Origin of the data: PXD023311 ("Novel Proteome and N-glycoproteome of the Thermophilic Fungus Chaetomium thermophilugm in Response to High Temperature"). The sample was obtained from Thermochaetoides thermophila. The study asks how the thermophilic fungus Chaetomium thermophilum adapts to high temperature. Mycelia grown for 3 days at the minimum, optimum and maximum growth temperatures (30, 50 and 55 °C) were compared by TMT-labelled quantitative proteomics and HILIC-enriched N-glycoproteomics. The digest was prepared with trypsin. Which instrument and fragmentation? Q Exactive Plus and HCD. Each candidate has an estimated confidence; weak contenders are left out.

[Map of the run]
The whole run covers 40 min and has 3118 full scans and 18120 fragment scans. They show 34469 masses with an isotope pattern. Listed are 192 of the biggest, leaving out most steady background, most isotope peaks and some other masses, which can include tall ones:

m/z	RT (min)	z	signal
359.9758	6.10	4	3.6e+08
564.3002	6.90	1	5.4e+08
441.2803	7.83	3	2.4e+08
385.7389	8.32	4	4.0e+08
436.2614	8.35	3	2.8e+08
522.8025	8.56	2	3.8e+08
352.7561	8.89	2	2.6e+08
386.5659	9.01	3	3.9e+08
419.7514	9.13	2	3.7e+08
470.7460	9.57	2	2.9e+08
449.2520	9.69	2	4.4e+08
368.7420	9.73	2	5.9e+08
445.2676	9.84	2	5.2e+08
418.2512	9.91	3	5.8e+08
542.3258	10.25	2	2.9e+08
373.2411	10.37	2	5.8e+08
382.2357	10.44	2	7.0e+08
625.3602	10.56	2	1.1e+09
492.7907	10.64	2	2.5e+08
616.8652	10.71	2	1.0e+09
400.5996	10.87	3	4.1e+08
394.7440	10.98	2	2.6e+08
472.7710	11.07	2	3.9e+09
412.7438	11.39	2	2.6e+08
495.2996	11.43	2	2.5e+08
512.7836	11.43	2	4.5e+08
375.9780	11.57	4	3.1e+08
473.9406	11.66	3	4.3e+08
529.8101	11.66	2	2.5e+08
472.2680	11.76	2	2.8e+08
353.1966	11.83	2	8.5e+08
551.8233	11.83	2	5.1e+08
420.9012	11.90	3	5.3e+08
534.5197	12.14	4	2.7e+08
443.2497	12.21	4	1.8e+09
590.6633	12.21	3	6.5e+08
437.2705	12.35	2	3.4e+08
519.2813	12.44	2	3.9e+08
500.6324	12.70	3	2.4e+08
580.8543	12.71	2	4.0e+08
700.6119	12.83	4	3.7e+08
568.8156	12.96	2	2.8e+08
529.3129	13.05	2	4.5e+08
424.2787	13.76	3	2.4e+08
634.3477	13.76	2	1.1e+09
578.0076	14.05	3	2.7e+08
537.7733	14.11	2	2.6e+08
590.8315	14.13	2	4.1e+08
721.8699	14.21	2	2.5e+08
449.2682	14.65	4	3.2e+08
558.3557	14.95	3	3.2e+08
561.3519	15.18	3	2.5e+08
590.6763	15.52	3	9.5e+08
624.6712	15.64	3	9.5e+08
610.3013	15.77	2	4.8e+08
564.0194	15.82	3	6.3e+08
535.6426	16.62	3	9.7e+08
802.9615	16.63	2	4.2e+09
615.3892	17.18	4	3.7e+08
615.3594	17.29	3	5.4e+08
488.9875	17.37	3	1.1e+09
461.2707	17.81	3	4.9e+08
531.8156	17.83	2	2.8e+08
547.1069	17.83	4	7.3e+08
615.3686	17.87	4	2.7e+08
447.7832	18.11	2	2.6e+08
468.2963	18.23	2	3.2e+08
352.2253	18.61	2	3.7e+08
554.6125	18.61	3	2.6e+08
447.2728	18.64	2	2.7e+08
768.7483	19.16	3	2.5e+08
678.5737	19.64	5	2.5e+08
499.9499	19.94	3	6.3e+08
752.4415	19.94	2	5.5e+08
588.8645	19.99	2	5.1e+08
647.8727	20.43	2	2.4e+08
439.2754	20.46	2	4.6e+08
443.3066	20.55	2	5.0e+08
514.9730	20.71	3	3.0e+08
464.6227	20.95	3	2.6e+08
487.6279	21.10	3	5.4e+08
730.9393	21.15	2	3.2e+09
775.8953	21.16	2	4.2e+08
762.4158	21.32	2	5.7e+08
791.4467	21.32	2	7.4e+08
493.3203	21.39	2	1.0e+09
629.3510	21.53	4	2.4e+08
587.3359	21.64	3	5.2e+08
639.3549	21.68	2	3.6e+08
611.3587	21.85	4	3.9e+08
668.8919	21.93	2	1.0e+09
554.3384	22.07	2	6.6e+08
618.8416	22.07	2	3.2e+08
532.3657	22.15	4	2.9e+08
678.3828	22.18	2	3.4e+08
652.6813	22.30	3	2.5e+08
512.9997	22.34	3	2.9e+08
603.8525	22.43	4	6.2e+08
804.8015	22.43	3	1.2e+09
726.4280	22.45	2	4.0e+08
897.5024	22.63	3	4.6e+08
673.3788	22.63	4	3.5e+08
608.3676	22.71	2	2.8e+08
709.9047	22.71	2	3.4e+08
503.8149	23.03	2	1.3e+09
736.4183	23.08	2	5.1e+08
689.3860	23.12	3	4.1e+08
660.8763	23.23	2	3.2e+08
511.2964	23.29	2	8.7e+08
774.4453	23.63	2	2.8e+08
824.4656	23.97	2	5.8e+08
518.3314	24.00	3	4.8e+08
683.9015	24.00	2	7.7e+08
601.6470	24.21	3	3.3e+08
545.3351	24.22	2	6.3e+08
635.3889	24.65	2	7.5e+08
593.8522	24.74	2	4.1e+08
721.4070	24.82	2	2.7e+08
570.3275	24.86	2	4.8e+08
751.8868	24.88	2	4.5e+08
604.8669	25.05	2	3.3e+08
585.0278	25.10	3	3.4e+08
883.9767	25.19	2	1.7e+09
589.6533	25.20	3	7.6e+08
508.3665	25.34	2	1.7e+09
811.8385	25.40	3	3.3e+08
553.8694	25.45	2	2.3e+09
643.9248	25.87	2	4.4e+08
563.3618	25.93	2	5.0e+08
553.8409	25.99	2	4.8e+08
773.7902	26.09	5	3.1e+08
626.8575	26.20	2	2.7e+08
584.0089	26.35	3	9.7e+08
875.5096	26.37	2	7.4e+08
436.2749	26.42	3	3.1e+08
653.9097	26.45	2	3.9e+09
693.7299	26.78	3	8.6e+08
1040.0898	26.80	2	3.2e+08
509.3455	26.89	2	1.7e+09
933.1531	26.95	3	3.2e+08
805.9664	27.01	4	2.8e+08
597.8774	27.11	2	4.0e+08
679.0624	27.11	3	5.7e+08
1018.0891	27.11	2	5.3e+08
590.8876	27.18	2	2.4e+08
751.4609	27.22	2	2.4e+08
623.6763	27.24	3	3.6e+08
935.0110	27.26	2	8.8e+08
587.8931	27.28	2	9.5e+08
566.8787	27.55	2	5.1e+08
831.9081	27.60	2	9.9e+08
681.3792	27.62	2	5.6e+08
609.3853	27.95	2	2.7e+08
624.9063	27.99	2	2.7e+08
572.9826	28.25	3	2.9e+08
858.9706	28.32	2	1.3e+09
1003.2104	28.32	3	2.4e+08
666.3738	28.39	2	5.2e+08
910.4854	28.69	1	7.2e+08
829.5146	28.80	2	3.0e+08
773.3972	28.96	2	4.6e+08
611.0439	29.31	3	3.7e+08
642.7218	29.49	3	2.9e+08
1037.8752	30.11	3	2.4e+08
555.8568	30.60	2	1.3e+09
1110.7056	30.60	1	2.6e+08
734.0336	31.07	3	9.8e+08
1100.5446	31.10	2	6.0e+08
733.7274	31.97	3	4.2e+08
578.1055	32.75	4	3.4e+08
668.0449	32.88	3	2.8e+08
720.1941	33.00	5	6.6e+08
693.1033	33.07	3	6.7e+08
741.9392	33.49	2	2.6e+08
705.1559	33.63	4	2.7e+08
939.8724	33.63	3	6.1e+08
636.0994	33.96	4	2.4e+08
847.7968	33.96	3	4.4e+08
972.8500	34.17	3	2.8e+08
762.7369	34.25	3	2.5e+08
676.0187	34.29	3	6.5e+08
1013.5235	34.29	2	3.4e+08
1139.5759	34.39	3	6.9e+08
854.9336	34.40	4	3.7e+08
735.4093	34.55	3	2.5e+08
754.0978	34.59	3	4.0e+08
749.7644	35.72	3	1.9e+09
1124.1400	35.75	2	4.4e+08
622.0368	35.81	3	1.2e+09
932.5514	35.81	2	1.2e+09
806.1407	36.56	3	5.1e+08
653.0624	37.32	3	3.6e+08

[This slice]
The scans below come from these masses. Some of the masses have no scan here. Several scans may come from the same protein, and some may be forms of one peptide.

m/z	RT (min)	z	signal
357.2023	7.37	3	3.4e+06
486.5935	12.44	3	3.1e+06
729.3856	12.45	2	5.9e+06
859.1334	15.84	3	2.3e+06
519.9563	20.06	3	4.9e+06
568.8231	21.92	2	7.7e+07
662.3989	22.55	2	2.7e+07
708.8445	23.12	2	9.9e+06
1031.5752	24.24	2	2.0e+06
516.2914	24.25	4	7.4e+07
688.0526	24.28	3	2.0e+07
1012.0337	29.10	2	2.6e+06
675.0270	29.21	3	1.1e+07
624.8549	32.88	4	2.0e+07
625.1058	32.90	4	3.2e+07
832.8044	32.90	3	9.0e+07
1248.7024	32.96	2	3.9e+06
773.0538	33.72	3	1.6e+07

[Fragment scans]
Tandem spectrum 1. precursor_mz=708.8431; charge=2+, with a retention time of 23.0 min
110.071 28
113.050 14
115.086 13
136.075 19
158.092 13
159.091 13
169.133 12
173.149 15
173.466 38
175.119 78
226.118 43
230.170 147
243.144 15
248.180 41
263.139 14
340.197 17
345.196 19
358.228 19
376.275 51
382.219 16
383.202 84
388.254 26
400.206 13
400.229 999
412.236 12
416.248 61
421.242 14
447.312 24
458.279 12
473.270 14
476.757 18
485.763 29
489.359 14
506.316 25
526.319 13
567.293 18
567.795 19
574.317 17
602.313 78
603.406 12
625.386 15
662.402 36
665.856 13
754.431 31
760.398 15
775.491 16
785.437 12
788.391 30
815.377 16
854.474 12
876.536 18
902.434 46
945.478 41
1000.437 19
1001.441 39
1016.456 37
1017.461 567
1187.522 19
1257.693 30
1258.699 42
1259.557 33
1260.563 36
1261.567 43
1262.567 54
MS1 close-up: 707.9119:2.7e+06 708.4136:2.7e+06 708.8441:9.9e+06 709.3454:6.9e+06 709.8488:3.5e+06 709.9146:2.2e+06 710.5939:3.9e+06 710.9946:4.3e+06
Peptide: [TMT6plex]-WGEWNDPGAR, probability 0.99
From: amidase (CTHT_0059210, G0SD75, Chaetomium thermophilum)
Fragment ions: 175.119 y(1), 400.229 y(4), 815.377 y(7), 1001.441 y(9), 416.248 b(1), 473.270 b(2), 602.313 b(3), 788.391 b(4), 902.434 b(5), 1017.461 b(6), 158.092 y(1)-17, 382.219 y(4)-18, 383.202 y(4)-17, 1000.437 b(6)-17, 388.254 a(1), 574.317 a(3), 760.398 a(4), 226.118 PGA internal, 159.091 W immonium, 230.170 intact tag

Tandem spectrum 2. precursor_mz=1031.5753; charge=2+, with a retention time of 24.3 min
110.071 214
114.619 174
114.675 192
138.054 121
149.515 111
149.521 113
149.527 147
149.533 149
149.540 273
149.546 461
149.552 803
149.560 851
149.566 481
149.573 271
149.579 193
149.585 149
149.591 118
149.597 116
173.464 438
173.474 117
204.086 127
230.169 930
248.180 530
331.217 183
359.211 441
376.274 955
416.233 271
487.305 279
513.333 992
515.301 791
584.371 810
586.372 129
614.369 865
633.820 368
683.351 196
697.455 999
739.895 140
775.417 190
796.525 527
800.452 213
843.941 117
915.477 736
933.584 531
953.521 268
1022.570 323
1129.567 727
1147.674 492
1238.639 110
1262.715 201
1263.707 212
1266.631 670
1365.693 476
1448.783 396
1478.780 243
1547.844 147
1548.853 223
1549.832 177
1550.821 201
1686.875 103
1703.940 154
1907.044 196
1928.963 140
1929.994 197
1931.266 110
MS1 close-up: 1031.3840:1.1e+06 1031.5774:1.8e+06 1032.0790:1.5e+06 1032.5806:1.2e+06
Peptide: [TMT6plex]-EGVVWDDVHVLAHK[TMT6plex], probability 0.99
From: Xaa-Pro aminopeptidase (CTHT_0021370, G0S3I4, Chaetomium thermophilum)
Fragment ions: 376.274 y(1), 513.333 y(2), 584.371 y(3), 697.455 y(4), 796.525 y(5), 933.584 y(6), 1147.674 y(8), 1262.715 y(9), 1448.783 y(10), 1547.844 y(11), 1703.940 y(13), 359.211 b(1), 416.233 b(2), 515.301 b(3), 614.369 b(4), 800.452 b(5), 915.477 b(6), 1129.567 b(8), 1266.631 b(9), 633.820 b(9)^2, 1365.693 b(10), 683.351 b(10)^2, 1478.780 b(11), 739.895 b(11)^2, 1549.832 b(12), 775.417 b(12)^2, 1686.875 b(13), 843.941 b(13)^2, 331.217 a(1), 487.305 a(3), 586.372 a(4), 1238.639 a(9), 1022.570 p-18^2, 110.071 H immonium, 230.169 intact tag, 1263.707 y(9) isotope, 1548.853 y(11) isotope

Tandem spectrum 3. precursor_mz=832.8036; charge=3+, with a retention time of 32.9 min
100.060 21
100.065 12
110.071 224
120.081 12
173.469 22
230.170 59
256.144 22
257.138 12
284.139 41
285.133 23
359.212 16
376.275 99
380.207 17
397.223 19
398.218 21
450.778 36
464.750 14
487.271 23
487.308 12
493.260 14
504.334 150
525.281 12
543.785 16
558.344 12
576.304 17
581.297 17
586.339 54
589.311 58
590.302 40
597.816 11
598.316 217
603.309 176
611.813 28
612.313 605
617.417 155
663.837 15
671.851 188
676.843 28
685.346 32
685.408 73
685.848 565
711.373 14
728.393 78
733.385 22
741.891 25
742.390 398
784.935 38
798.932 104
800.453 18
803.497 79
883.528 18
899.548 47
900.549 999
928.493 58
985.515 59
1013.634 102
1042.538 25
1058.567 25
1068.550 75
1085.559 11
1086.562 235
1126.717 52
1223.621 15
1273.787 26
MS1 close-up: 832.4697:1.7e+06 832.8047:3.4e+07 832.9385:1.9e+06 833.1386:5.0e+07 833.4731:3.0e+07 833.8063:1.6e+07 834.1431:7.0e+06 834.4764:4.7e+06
Peptide: [TMT6plex]-EQVVNEGTHFLIPWLQK[TMT6plex], probability 0.99
From: Prohibitin (CTHT_0063420, G0SEE1, Chaetomium thermophilum)
Fragment ions: 376.275 y(1), 504.334 y(2), 617.417 y(3), 803.497 y(4), 900.549 y(5), 450.778 y(5)^2, 1013.634 y(6), 1126.717 y(7), 1273.787 y(8), 359.212 b(1), 487.271 b(2), 586.339 b(3), 685.408 b(4), 928.493 b(6), 985.515 b(7), 1086.562 b(8), 1223.621 b(9), 612.313 b(9)^2, 685.848 b(10)^2, 742.390 b(11)^2, 798.932 b(12)^2, 487.308 y(2)-17, 883.528 y(5)-17, 1068.550 b(8)-18, 603.309 b(9)-18^2, 676.843 b(10)-18^2, 733.385 b(11)-18^2, 558.344 a(3), 1058.567 a(8), 256.144 PW-28 internal, 257.138 HF-28 internal, 284.139 PW internal, 285.133 HF internal, 397.223 IPW internal, 398.218 HFL internal, 525.281 PWLQ internal, 110.071 H immonium, 120.081 F immonium, 230.170 intact tag

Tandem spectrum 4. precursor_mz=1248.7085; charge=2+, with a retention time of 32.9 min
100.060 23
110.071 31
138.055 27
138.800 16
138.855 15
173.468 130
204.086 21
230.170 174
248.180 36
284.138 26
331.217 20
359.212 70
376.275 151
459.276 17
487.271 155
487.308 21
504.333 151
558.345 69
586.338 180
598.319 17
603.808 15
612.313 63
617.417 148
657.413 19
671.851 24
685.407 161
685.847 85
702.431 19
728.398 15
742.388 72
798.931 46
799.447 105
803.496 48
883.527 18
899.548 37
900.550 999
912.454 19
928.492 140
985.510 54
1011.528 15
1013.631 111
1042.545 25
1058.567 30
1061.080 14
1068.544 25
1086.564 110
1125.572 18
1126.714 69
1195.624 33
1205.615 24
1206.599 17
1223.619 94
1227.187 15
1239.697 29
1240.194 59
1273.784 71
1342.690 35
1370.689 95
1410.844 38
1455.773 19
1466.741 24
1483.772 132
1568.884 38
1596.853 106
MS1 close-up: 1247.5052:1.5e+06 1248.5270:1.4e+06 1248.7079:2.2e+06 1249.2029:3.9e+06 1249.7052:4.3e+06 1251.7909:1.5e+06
Same neutral mass as scan 3, at another charge and at about the same time. Recurring here: that scan's y(1), y(2), y(3), y(4), y(5), y(6), y(7) and y(8).
Peptide: [TMT6plex]-EQVVNEGTHFLIPWLQK[TMT6plex], probability 0.90
From: Prohibitin (CTHT_0063420, G0SEE1, Chaetomium thermophilum)
Fragment ions: 376.275 y(1), 504.333 y(2), 617.417 y(3), 803.496 y(4), 900.550 y(5), 1013.631 y(6), 1126.714 y(7), 1273.784 y(8), 1410.844 y(9), 359.212 b(1), 487.271 b(2), 586.338 b(3), 685.407 b(4), 799.447 b(5), 928.492 b(6), 985.510 b(7), 1086.564 b(8), 1223.619 b(9), 612.313 b(9)^2, 1370.689 b(10), 685.847 b(10)^2, 1483.772 b(11), 742.388 b(11)^2, 1596.853 b(12), 798.931 b(12)^2, 487.308 y(2)-17, 883.527 y(5)-17, 1068.544 b(8)-18, 1205.615 b(9)-18, 1206.599 b(9)-17, 1466.741 b(11)-17, 331.217 a(1), 459.276 a(2), 558.345 a(3), 657.413 a(4), 1058.567 a(8), 1195.624 a(9), 1342.690 a(10), 1455.773 a(11), 1239.697 p-18^2, 1240.194 p-17^2, 284.138 PW internal, 110.071 H immonium, 230.170 intact tag

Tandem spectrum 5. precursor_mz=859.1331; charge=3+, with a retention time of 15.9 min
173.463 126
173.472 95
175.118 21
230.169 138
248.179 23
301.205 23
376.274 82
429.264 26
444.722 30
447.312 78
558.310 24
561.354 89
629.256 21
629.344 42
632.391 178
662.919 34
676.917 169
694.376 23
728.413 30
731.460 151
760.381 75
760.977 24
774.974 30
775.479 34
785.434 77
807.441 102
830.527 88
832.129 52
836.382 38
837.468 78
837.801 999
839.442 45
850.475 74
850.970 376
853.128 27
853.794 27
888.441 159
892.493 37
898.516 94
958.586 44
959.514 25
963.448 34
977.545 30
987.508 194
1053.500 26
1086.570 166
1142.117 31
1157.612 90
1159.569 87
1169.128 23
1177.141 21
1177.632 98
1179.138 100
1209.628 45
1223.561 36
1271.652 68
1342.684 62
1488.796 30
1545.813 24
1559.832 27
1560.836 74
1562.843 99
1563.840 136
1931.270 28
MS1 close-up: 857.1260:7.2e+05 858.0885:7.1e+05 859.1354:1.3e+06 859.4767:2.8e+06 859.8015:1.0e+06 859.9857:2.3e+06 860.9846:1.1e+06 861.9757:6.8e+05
Peptide: [TMT6plex]-AQEAVGLPK[TMT6plex]PVTM[Oxidation]SASSASNR, probability 0.90
From: GDP-mannose transporter (CTHT_0023930, G0S534, Chaetomium thermophilum)
Fragment ions: 175.118 y(1), 1223.561 y(12), 839.442 y(14)^2, 301.205 b(1), 429.264 b(2), 558.310 b(3), 629.344 b(4), 728.413 b(5), 785.434 b(6), 898.516 b(7), 676.917 b(9)^2, 774.974 b(11)^2, 963.448 y(10)-64, 1159.569 y(12)-64, 807.441 y(14)-64^2, 837.801 p-64^3, 853.128 p-18^3, 230.169 intact tag, 775.479 b(11)^2 isotope

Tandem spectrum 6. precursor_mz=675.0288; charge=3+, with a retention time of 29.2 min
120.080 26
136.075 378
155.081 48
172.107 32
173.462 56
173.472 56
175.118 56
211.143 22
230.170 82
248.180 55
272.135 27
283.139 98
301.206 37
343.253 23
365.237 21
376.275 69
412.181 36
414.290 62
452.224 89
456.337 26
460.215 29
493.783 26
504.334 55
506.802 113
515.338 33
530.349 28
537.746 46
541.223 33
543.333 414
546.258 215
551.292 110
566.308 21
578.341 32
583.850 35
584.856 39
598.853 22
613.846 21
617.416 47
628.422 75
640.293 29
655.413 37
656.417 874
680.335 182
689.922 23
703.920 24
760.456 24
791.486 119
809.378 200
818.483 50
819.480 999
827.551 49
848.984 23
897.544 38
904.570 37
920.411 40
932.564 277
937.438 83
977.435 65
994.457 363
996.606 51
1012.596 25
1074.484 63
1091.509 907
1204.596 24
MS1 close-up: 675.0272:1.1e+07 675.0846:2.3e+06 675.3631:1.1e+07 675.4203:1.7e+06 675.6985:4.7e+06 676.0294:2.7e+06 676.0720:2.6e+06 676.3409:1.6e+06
Peptide: [TMT6plex]-ALEIYLPGQEEVYNR, probability 0.99
From: sterol 22-desaturase (CTHT_0029760, G0S8G1, Chaetomium thermophilum)
Fragment ions: 175.118 y(1), 452.224 y(3), 551.292 y(4), 680.335 y(5), 809.378 y(6), 937.438 y(7), 994.457 y(8), 1091.509 y(9), 546.258 y(9)^2, 1204.596 y(10), 301.206 b(1), 414.290 b(2), 543.333 b(3), 656.417 b(4), 819.480 b(5), 932.564 b(6), 272.135 y(2)-17, 920.411 y(7)-17, 460.215 y(7)-18^2, 977.435 y(8)-17, 1074.484 y(9)-17, 537.746 y(9)-17^2, 515.338 a(3), 628.422 a(4), 791.486 a(5), 904.570 a(6), 155.081 PG internal, 211.143 LP internal, 283.139 PGQ internal, 412.181 PGQE internal, 541.223 PGQEE internal, 640.293 PGQEEV internal, 136.075 Y immonium, 230.170 intact tag

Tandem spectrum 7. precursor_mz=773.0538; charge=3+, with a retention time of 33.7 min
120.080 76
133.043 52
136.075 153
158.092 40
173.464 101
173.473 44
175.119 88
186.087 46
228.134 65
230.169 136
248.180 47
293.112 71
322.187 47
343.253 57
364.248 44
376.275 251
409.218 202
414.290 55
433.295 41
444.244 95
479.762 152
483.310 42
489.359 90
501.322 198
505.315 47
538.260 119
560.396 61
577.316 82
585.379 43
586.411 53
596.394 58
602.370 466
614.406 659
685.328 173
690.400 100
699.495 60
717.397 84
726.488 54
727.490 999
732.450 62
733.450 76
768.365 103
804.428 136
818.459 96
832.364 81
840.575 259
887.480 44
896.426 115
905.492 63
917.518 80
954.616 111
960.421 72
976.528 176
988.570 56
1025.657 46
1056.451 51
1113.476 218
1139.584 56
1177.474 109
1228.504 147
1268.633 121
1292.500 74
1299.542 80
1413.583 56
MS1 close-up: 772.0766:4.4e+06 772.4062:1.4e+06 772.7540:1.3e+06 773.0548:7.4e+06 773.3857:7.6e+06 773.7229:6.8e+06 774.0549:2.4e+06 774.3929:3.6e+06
Peptide: [TMT6plex]-LASLLLNADGC[Carbamidomethyl]QM[Oxidation]FESFR, probability 0.99
From: amidase (CTHT_0059210, G0SD75, Chaetomium thermophilum)
Fragment ions: 175.119 y(1), 322.187 y(2), 409.218 y(3), 538.260 y(4), 685.328 y(5), 832.364 y(6), 960.421 y(7), 1177.474 y(9), 1292.500 y(10), 343.253 b(1), 414.290 b(2), 501.322 b(3), 614.406 b(4), 727.490 b(5), 840.575 b(6), 954.616 b(7), 1025.657 b(8), 158.092 y(1)-17, 768.365 y(6)-64, 896.426 y(7)-64, 1056.451 y(8)-64, 1113.476 y(9)-64, 1228.504 y(10)-64, 1299.542 y(11)-64, 1413.583 y(12)-64, 483.310 b(3)-18, 596.394 b(4)-18, 586.411 a(4), 699.495 a(5), 186.087 NA internal, 228.134 LN internal, 120.080 F immonium, 133.043 C(cam) immonium, 230.169 intact tag

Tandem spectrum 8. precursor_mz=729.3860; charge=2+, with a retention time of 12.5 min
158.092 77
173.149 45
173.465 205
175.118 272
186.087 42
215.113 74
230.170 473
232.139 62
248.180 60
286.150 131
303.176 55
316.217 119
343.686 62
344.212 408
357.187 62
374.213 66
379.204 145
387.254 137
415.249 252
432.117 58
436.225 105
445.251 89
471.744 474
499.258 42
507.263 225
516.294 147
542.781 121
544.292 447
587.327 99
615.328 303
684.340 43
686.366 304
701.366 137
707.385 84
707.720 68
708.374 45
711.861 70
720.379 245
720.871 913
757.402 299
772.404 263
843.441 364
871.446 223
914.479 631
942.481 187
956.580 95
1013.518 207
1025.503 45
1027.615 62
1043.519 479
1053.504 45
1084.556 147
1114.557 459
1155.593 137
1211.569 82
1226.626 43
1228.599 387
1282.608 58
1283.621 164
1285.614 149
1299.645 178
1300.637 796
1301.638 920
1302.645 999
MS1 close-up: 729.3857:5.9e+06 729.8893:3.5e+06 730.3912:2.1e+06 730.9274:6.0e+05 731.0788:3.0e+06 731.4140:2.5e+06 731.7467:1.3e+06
Peptide: [TMT6plex]-NAEAAANAAAAAGR, probability 0.99
From: Monopolin complex subunit Csm1/Pcs1 C-terminal domain-containing protein (CTHT_0034220, G0S653, Chaetomium thermophilum)
Fragment ions: 175.118 y(1), 232.139 y(2), 303.176 y(3), 374.213 y(4), 445.251 y(5), 587.327 y(7), 701.366 y(8), 772.404 y(9), 843.441 y(10), 914.479 y(11), 1043.519 y(12), 1114.557 y(13), 344.212 b(1), 415.249 b(2), 544.292 b(3), 615.328 b(4), 686.366 b(5), 757.402 b(6), 871.446 b(7), 942.481 b(8), 1013.518 b(9), 1084.556 b(10), 1155.593 b(11), 1226.626 b(12), 158.092 y(1)-17, 215.113 y(2)-17, 286.150 y(3)-17, 357.187 y(4)-17, 499.258 y(6)-17, 684.340 y(8)-17, 1025.503 y(12)-18, 316.217 a(1), 387.254 a(2), 720.379 p-18^2, 720.871 p-17^2, 186.087 AN internal, 230.170 intact tag

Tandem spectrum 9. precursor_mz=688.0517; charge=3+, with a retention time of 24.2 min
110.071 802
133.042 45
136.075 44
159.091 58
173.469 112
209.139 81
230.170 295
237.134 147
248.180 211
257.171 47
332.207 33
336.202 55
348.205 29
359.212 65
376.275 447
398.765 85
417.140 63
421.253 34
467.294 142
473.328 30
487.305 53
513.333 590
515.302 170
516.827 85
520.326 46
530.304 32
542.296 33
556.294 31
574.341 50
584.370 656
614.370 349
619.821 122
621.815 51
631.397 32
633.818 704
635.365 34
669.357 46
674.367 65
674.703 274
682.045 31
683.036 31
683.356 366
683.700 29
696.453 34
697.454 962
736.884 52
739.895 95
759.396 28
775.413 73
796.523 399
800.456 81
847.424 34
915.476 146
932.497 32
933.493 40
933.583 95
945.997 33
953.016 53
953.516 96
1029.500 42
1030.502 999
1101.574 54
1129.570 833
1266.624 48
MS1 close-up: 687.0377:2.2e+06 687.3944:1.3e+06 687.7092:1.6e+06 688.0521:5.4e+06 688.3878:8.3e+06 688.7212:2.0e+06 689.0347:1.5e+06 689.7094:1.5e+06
Same neutral mass as scan 2, in a different charge state and at about the same time. The peaks in common include that scan's b(11)^2, b(12)^2, y(1), y(2), y(3), y(4), y(5) and y(6).
Peptide: [TMT6plex]-EGVVWDDVHVLAHK[TMT6plex], probability 0.99
From: Xaa-Pro aminopeptidase (CTHT_0021370, G0S3I4, Chaetomium thermophilum)
Fragment ions: 376.275 y(1), 513.333 y(2), 257.171 y(2)^2, 584.370 y(3), 697.454 y(4), 796.523 y(5), 398.765 y(5)^2, 933.583 y(6), 467.294 y(6)^2, 516.827 y(7)^2, 574.341 y(8)^2, 359.212 b(1), 515.302 b(3), 614.370 b(4), 800.456 b(5), 915.476 b(6), 1030.502 b(7), 1129.570 b(8), 1266.624 b(9), 633.818 b(9)^2, 683.356 b(10)^2, 739.895 b(11)^2, 775.413 b(12)^2, 487.305 a(3), 1101.574 a(8), 682.045 p-18^3, 209.139 VH-28 internal, 237.134 VH internal, 336.202 VHV internal, 417.140 WDD internal, 421.253 HVLA internal, 110.071 H immonium, 159.091 W immonium, 230.170 intact tag

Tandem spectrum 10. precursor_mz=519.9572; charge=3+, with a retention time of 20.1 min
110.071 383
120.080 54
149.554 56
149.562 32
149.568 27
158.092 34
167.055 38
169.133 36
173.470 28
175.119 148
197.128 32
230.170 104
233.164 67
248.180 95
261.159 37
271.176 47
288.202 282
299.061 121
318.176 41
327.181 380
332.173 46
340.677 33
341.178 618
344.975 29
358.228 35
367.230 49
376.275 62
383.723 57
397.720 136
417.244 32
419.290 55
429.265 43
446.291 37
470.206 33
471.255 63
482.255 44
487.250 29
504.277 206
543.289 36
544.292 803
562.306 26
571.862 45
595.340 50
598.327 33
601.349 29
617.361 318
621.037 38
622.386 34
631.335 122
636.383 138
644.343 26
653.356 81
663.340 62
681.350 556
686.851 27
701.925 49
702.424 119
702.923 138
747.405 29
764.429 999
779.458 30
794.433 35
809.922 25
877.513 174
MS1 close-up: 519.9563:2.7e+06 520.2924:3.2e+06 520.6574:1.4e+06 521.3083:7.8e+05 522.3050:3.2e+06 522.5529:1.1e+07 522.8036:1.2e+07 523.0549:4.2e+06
Peptide: [TMT6plex]-QADHIFISEIR, probability 0.99
From: GMP synthase [glutamine-hydrolyzing] (CTHT_0036600, G0S7K1, Chaetomium thermophilum)
Fragment ions: 175.119 y(1), 288.202 y(2), 417.244 y(3), 504.277 y(4), 617.361 y(5), 764.429 y(6), 877.513 y(7), 358.228 b(1), 429.265 b(2), 544.292 b(3), 681.350 b(4), 341.178 b(4)^2, 794.433 b(5), 397.720 b(5)^2, 471.255 b(6)^2, 158.092 y(1)-17, 271.176 y(2)-17, 487.250 y(4)-17, 747.405 y(6)-17, 663.340 b(4)-18, 332.173 b(4)-18^2, 562.306 b(8)-18^2, 653.356 a(4), 233.164 IF-28 internal, 261.159 IF internal, 110.071 H immonium, 120.080 F immonium, 230.170 intact tag

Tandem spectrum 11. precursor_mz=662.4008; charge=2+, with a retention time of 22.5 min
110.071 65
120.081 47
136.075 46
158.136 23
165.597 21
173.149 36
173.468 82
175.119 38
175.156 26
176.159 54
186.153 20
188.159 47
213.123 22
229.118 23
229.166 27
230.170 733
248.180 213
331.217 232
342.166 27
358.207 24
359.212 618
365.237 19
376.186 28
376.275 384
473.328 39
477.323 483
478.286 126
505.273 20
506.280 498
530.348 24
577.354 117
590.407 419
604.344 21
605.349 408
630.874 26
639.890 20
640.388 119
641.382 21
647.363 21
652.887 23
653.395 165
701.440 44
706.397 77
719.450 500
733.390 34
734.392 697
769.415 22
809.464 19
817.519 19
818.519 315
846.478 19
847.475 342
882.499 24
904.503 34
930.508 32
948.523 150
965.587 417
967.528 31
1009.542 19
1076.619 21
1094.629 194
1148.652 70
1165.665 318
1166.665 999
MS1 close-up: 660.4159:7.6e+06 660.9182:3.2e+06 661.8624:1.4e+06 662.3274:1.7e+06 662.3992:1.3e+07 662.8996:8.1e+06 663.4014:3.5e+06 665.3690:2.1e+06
Peptide: [TMT6plex]-EFVEITK[TMT6plex], probability 0.99
From: sterol 22-desaturase (CTHT_0029760, G0S8G1, Chaetomium thermophilum)
Fragment ions: 376.275 y(1), 477.323 y(2), 590.407 y(3), 719.450 y(4), 818.519 y(5), 965.587 y(6), 359.212 b(1), 506.280 b(2), 605.349 b(3), 734.392 b(4), 847.475 b(5), 948.523 b(6), 701.440 y(4)-18, 930.508 b(6)-18, 331.217 a(1), 478.286 a(2), 577.354 a(3), 706.397 a(4), 653.395 p-18^2, 229.118 VE internal, 376.186 FVE internal, 120.081 F immonium, 230.170 intact tag

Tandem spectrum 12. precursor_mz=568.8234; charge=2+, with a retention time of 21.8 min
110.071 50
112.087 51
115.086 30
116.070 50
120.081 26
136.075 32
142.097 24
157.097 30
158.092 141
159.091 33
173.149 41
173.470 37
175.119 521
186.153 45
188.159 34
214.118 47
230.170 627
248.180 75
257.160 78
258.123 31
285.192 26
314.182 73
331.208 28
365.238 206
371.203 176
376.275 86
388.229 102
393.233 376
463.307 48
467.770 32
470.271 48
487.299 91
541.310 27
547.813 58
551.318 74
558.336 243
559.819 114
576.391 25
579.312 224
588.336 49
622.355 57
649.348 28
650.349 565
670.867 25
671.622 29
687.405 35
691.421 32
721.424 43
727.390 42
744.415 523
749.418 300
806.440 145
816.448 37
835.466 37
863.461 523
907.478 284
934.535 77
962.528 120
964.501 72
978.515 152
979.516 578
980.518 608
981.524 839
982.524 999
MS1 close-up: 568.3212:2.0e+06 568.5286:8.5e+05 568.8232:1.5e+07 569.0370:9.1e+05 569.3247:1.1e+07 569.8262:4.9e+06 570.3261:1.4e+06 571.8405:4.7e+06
Peptide: [TMT6plex]-YWAVGGVR, probability 0.99
From: Xaa-Pro aminopeptidase (CTHT_0021370, G0S3I4, Chaetomium thermophilum)
Fragment ions: 175.119 y(1), 331.208 y(3), 388.229 y(4), 487.299 y(5), 558.336 y(6), 744.415 y(7), 393.233 b(1), 579.312 b(2), 650.349 b(3), 749.418 b(4), 806.440 b(5), 863.461 b(6), 962.528 b(7), 158.092 y(1)-17, 257.160 y(2)-17, 314.182 y(3)-17, 371.203 y(4)-17, 470.271 y(5)-17, 541.310 y(6)-17, 727.390 y(7)-17, 365.238 a(1), 551.318 a(2), 622.355 a(3), 721.424 a(4), 835.466 a(6), 934.535 a(7), 559.819 p-18^2, 157.097 VG internal, 214.118 VGG internal, 258.123 WA internal, 112.087 R-17 immonium, 136.075 Y immonium, 159.091 W immonium, 230.170 intact tag

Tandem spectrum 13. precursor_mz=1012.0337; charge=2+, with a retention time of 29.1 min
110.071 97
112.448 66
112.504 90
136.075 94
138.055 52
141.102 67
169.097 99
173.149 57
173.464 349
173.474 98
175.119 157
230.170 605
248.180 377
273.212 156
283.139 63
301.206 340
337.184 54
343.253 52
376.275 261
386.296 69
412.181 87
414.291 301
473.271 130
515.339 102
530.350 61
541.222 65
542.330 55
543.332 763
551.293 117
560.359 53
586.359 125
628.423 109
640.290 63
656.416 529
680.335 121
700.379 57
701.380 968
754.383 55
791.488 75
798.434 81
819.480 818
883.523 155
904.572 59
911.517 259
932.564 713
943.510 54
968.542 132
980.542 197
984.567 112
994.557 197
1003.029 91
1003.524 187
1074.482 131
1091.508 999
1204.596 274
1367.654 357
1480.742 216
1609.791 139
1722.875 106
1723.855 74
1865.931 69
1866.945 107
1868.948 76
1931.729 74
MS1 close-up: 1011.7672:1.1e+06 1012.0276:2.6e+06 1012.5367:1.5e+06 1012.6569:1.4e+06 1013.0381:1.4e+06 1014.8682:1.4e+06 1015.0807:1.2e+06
Same neutral mass as scan 6, at another charge and at about the same time. The peaks in common include that scan's b(4), b(5), b(6), y(1), y(4), y(5), y(9) and y(10).
Peptide: [TMT6plex]-ALEIYLPGQEEVYNR, probability 0.99
From: sterol 22-desaturase (CTHT_0029760, G0S8G1, Chaetomium thermophilum)
Fragment ions: 175.119 y(1), 551.293 y(4), 680.335 y(5), 1091.508 y(9), 1204.596 y(10), 1367.654 y(11), 1480.742 y(12), 1609.791 y(13), 1722.875 y(14), 301.206 b(1), 414.291 b(2), 543.332 b(3), 656.416 b(4), 819.480 b(5), 932.564 b(6), 1074.482 y(9)-17, 273.212 a(1), 386.296 a(2), 515.339 a(3), 628.423 a(4), 791.488 a(5), 904.572 a(6), 1003.029 p-18^2, 1003.524 p-17^2, 283.139 PGQ internal, 412.181 PGQE internal, 541.222 PGQEE internal, 640.290 PGQEEV internal, 136.075 Y immonium, 230.170 intact tag

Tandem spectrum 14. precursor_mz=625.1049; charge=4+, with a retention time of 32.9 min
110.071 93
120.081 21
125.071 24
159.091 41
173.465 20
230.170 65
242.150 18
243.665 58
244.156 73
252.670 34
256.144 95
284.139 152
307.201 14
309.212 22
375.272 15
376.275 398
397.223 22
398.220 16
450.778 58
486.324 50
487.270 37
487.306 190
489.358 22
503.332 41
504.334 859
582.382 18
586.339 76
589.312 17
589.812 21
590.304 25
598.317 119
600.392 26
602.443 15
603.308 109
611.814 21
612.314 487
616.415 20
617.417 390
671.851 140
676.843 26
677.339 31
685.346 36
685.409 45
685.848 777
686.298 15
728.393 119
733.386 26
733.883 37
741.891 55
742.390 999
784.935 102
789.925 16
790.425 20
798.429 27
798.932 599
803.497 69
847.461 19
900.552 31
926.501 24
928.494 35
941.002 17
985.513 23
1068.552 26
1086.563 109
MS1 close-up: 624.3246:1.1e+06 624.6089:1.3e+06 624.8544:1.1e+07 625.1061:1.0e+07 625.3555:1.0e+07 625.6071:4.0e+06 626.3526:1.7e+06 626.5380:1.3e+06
Peptide: [TMT6plex]-EQVVNEGTHFLIPWLQK[TMT6plex] at M+1, probability 0.99
From: Prohibitin (CTHT_0063420, G0SEE1, Chaetomium thermophilum)
Fragment ions: 376.275 y(1), 504.334 y(2), 252.670 y(2)^2, 617.417 y(3), 309.212 y(3)^2, 803.497 y(4), 900.552 y(5), 450.778 y(5)^2, 487.270 b(2), 586.339 b(3), 685.409 b(4), 928.494 b(6), 985.513 b(7), 1086.563 b(8), 612.314 b(9)^2, 685.848 b(10)^2, 742.390 b(11)^2, 798.932 b(12)^2, 847.461 b(13)^2, 486.324 y(2)-18, 487.306 y(2)-17, 244.156 y(2)-17^2, 600.392 y(3)-17, 1068.552 b(8)-18, 603.308 b(9)-18^2, 676.843 b(10)-18^2, 677.339 b(10)-17^2, 733.386 b(11)-18^2, 733.883 b(11)-17^2, 789.925 b(12)-18^2, 790.425 b(12)-17^2, 242.150 LQ internal, 256.144 PW-28 internal, 284.139 PW internal, 397.223 IPW internal, 398.220 HFL internal, 110.071 H immonium, 120.081 F immonium, 159.091 W immonium, 230.170 intact tag

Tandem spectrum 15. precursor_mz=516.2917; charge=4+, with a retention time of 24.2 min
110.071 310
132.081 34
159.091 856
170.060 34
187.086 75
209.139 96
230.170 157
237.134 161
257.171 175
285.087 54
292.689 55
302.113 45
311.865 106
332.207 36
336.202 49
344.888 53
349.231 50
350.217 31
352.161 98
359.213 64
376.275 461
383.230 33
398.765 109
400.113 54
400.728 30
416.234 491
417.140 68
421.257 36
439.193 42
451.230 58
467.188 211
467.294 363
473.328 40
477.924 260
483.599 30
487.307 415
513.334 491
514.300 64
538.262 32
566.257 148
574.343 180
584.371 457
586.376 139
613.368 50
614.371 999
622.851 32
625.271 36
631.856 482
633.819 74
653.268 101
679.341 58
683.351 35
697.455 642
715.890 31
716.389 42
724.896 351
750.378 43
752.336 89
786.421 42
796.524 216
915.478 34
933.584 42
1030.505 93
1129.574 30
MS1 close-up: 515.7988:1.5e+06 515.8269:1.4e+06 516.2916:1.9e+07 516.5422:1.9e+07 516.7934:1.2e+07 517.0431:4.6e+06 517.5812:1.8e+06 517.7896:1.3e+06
Same neutral mass as scan 2, in a different charge state and at about the same time. Shared peaks include that scan's b(9)^2, b(10)^2, y(1), y(2), y(3), y(4), y(5) and y(6).
Peptide: [TMT6plex]-EGVVWDDVHVLAHK[TMT6plex], probability 0.99
From: Xaa-Pro aminopeptidase (CTHT_0021370, G0S3I4, Chaetomium thermophilum)
Fragment ions: 376.275 y(1), 513.334 y(2), 257.171 y(2)^2, 584.371 y(3), 292.689 y(3)^2, 697.455 y(4), 349.231 y(4)^2, 796.524 y(5), 398.765 y(5)^2, 933.584 y(6), 467.294 y(6)^2, 311.865 y(6)^3, 344.888 y(7)^3, 574.343 y(8)^2, 383.230 y(8)^3, 631.856 y(9)^2, 724.896 y(10)^2, 483.599 y(10)^3, 359.213 b(1), 416.234 b(2), 614.371 b(4), 915.478 b(6), 1030.505 b(7), 1129.574 b(8), 633.819 b(9)^2, 683.351 b(10)^2, 622.851 y(9)-18^2, 715.890 y(10)-18^2, 716.389 y(10)-17^2, 487.307 a(3), 586.376 a(4), 209.139 VH-28 internal, 237.134 VH internal, 302.113 WD internal, 336.202 VHV internal, 350.217 HVL internal, 352.161 DVH internal, 417.140 WDD internal, 421.257 HVLA internal, 451.230 DVHV internal, 467.188 DDVH internal, 110.071 H immonium, 159.091 W immonium, 230.170 intact tag

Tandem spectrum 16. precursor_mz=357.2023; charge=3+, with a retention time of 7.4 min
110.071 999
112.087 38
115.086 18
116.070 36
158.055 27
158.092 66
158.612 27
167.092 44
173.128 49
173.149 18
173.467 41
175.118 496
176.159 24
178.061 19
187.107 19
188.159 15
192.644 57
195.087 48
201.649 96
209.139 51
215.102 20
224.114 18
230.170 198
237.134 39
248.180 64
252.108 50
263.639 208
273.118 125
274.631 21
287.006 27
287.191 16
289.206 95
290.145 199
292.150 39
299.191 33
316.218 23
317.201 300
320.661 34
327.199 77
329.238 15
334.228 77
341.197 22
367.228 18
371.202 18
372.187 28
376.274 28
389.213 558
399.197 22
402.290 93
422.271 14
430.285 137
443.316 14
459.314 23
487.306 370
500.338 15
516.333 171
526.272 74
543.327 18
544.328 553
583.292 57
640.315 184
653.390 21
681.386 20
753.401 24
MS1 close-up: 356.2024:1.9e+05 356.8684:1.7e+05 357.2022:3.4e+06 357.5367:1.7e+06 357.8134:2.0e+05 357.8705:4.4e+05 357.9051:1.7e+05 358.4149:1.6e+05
Peptide: [TMT6plex]-SIGGHVDR, probability 0.99
From: GMP synthase [glutamine-hydrolyzing] (CTHT_0036600, G0S7K1, Chaetomium thermophilum)
Fragment ions: 175.118 y(1), 290.145 y(2), 389.213 y(3), 526.272 y(4), 263.639 y(4)^2, 583.292 y(5), 292.150 y(5)^2, 640.315 y(6), 320.661 y(6)^2, 753.401 y(7), 317.201 b(1), 430.285 b(2), 487.306 b(3), 544.328 b(4), 681.386 b(5), 341.197 b(5)^2, 158.092 y(1)-17, 273.118 y(2)-17, 371.202 y(3)-18, 372.187 y(3)-17, 289.206 a(1), 402.290 a(2), 459.314 a(3), 516.333 a(4), 653.390 a(5), 167.092 GH-28 internal, 187.107 VD-28 internal, 195.087 GH internal, 209.139 HV-28 internal, 215.102 VD internal, 237.134 HV internal, 252.108 GGH internal, 110.071 H immonium, 112.087 R-17 immonium, 230.170 intact tag

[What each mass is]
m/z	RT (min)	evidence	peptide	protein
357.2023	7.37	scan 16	[TMT6plex]-SIGGHVDR	GMP synthase [glutamine-hydrolyzing] (G0S7K1)
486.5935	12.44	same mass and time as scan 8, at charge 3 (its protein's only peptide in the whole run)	[TMT6plex]-NAEAAANAAAAAGR	Monopolin complex subunit Csm1/Pcs1 C-terminal domain-containing protein (G0S653) (rests on one peptide)
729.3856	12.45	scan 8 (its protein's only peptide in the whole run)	[TMT6plex]-NAEAAANAAAAAGR	Monopolin complex subunit Csm1/Pcs1 C-terminal domain-containing protein (G0S653) (rests on one peptide)
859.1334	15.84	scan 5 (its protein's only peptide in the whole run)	[TMT6plex]-AQEAVGLPK[TMT6plex]PVTM[Oxidation]SASSASNR	GDP-mannose transporter (G0S534) (rests on one peptide)
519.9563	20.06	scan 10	[TMT6plex]-QADHIFISEIR	GMP synthase [glutamine-hydrolyzing] (G0S7K1)
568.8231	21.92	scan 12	[TMT6plex]-YWAVGGVR	Xaa-Pro aminopeptidase (G0S3I4)
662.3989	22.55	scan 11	[TMT6plex]-EFVEITK[TMT6plex]	sterol 22-desaturase (G0S8G1)
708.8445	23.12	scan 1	[TMT6plex]-WGEWNDPGAR	amidase (G0SD75)
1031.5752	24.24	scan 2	[TMT6plex]-EGVVWDDVHVLAHK[TMT6plex]	Xaa-Pro aminopeptidase (G0S3I4)
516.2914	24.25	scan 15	[TMT6plex]-EGVVWDDVHVLAHK[TMT6plex]	Xaa-Pro aminopeptidase (G0S3I4)
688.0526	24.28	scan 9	[TMT6plex]-EGVVWDDVHVLAHK[TMT6plex]	Xaa-Pro aminopeptidase (G0S3I4)
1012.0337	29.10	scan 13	[TMT6plex]-ALEIYLPGQEEVYNR	sterol 22-desaturase (G0S8G1)
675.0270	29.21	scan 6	[TMT6plex]-ALEIYLPGQEEVYNR	sterol 22-desaturase (G0S8G1)
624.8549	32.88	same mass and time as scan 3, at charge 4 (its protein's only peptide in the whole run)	[TMT6plex]-EQVVNEGTHFLIPWLQK[TMT6plex]	Prohibitin (G0SEE1) (rests on one peptide)
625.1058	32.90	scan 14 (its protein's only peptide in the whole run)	[TMT6plex]-EQVVNEGTHFLIPWLQK[TMT6plex] at M+1	Prohibitin (G0SEE1) (rests on one peptide)
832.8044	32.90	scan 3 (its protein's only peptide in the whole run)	[TMT6plex]-EQVVNEGTHFLIPWLQK[TMT6plex]	Prohibitin (G0SEE1) (rests on one peptide)
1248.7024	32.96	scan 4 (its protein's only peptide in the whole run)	[TMT6plex]-EQVVNEGTHFLIPWLQK[TMT6plex]	Prohibitin (G0SEE1) (rests on one peptide)
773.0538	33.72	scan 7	[TMT6plex]-LASLLLNADGC[Carbamidomethyl]QM[Oxidation]FESFR	amidase (G0SD75)

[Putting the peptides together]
- Scans 1 and 7: 2 peptides of amidase (CTHT_0059210, G0SD75, Chaetomium thermophilum). These scans cover residues 356-373 and 375-384 of its 561 residues.
- Scans 2, 9, 12 and 15: 2 peptides of Xaa-Pro aminopeptidase (CTHT_0021370, G0S3I4, Chaetomium thermophilum). These scans cover residues 308-321 and 427-434 of its 466 residues.
- Scans 6, 11 and 13: 2 peptides of sterol 22-desaturase (CTHT_0029760, G0S8G1, Chaetomium thermophilum). These scans cover residues 172-186 and 190-196 of its 541 residues.
- Scans 10 and 16: 2 peptides of GMP synthase [glutamine-hydrolyzing] (CTHT_0036600, G0S7K1, Chaetomium thermophilum). These scans cover residues 118-125 and 439-449 of its 538 residues.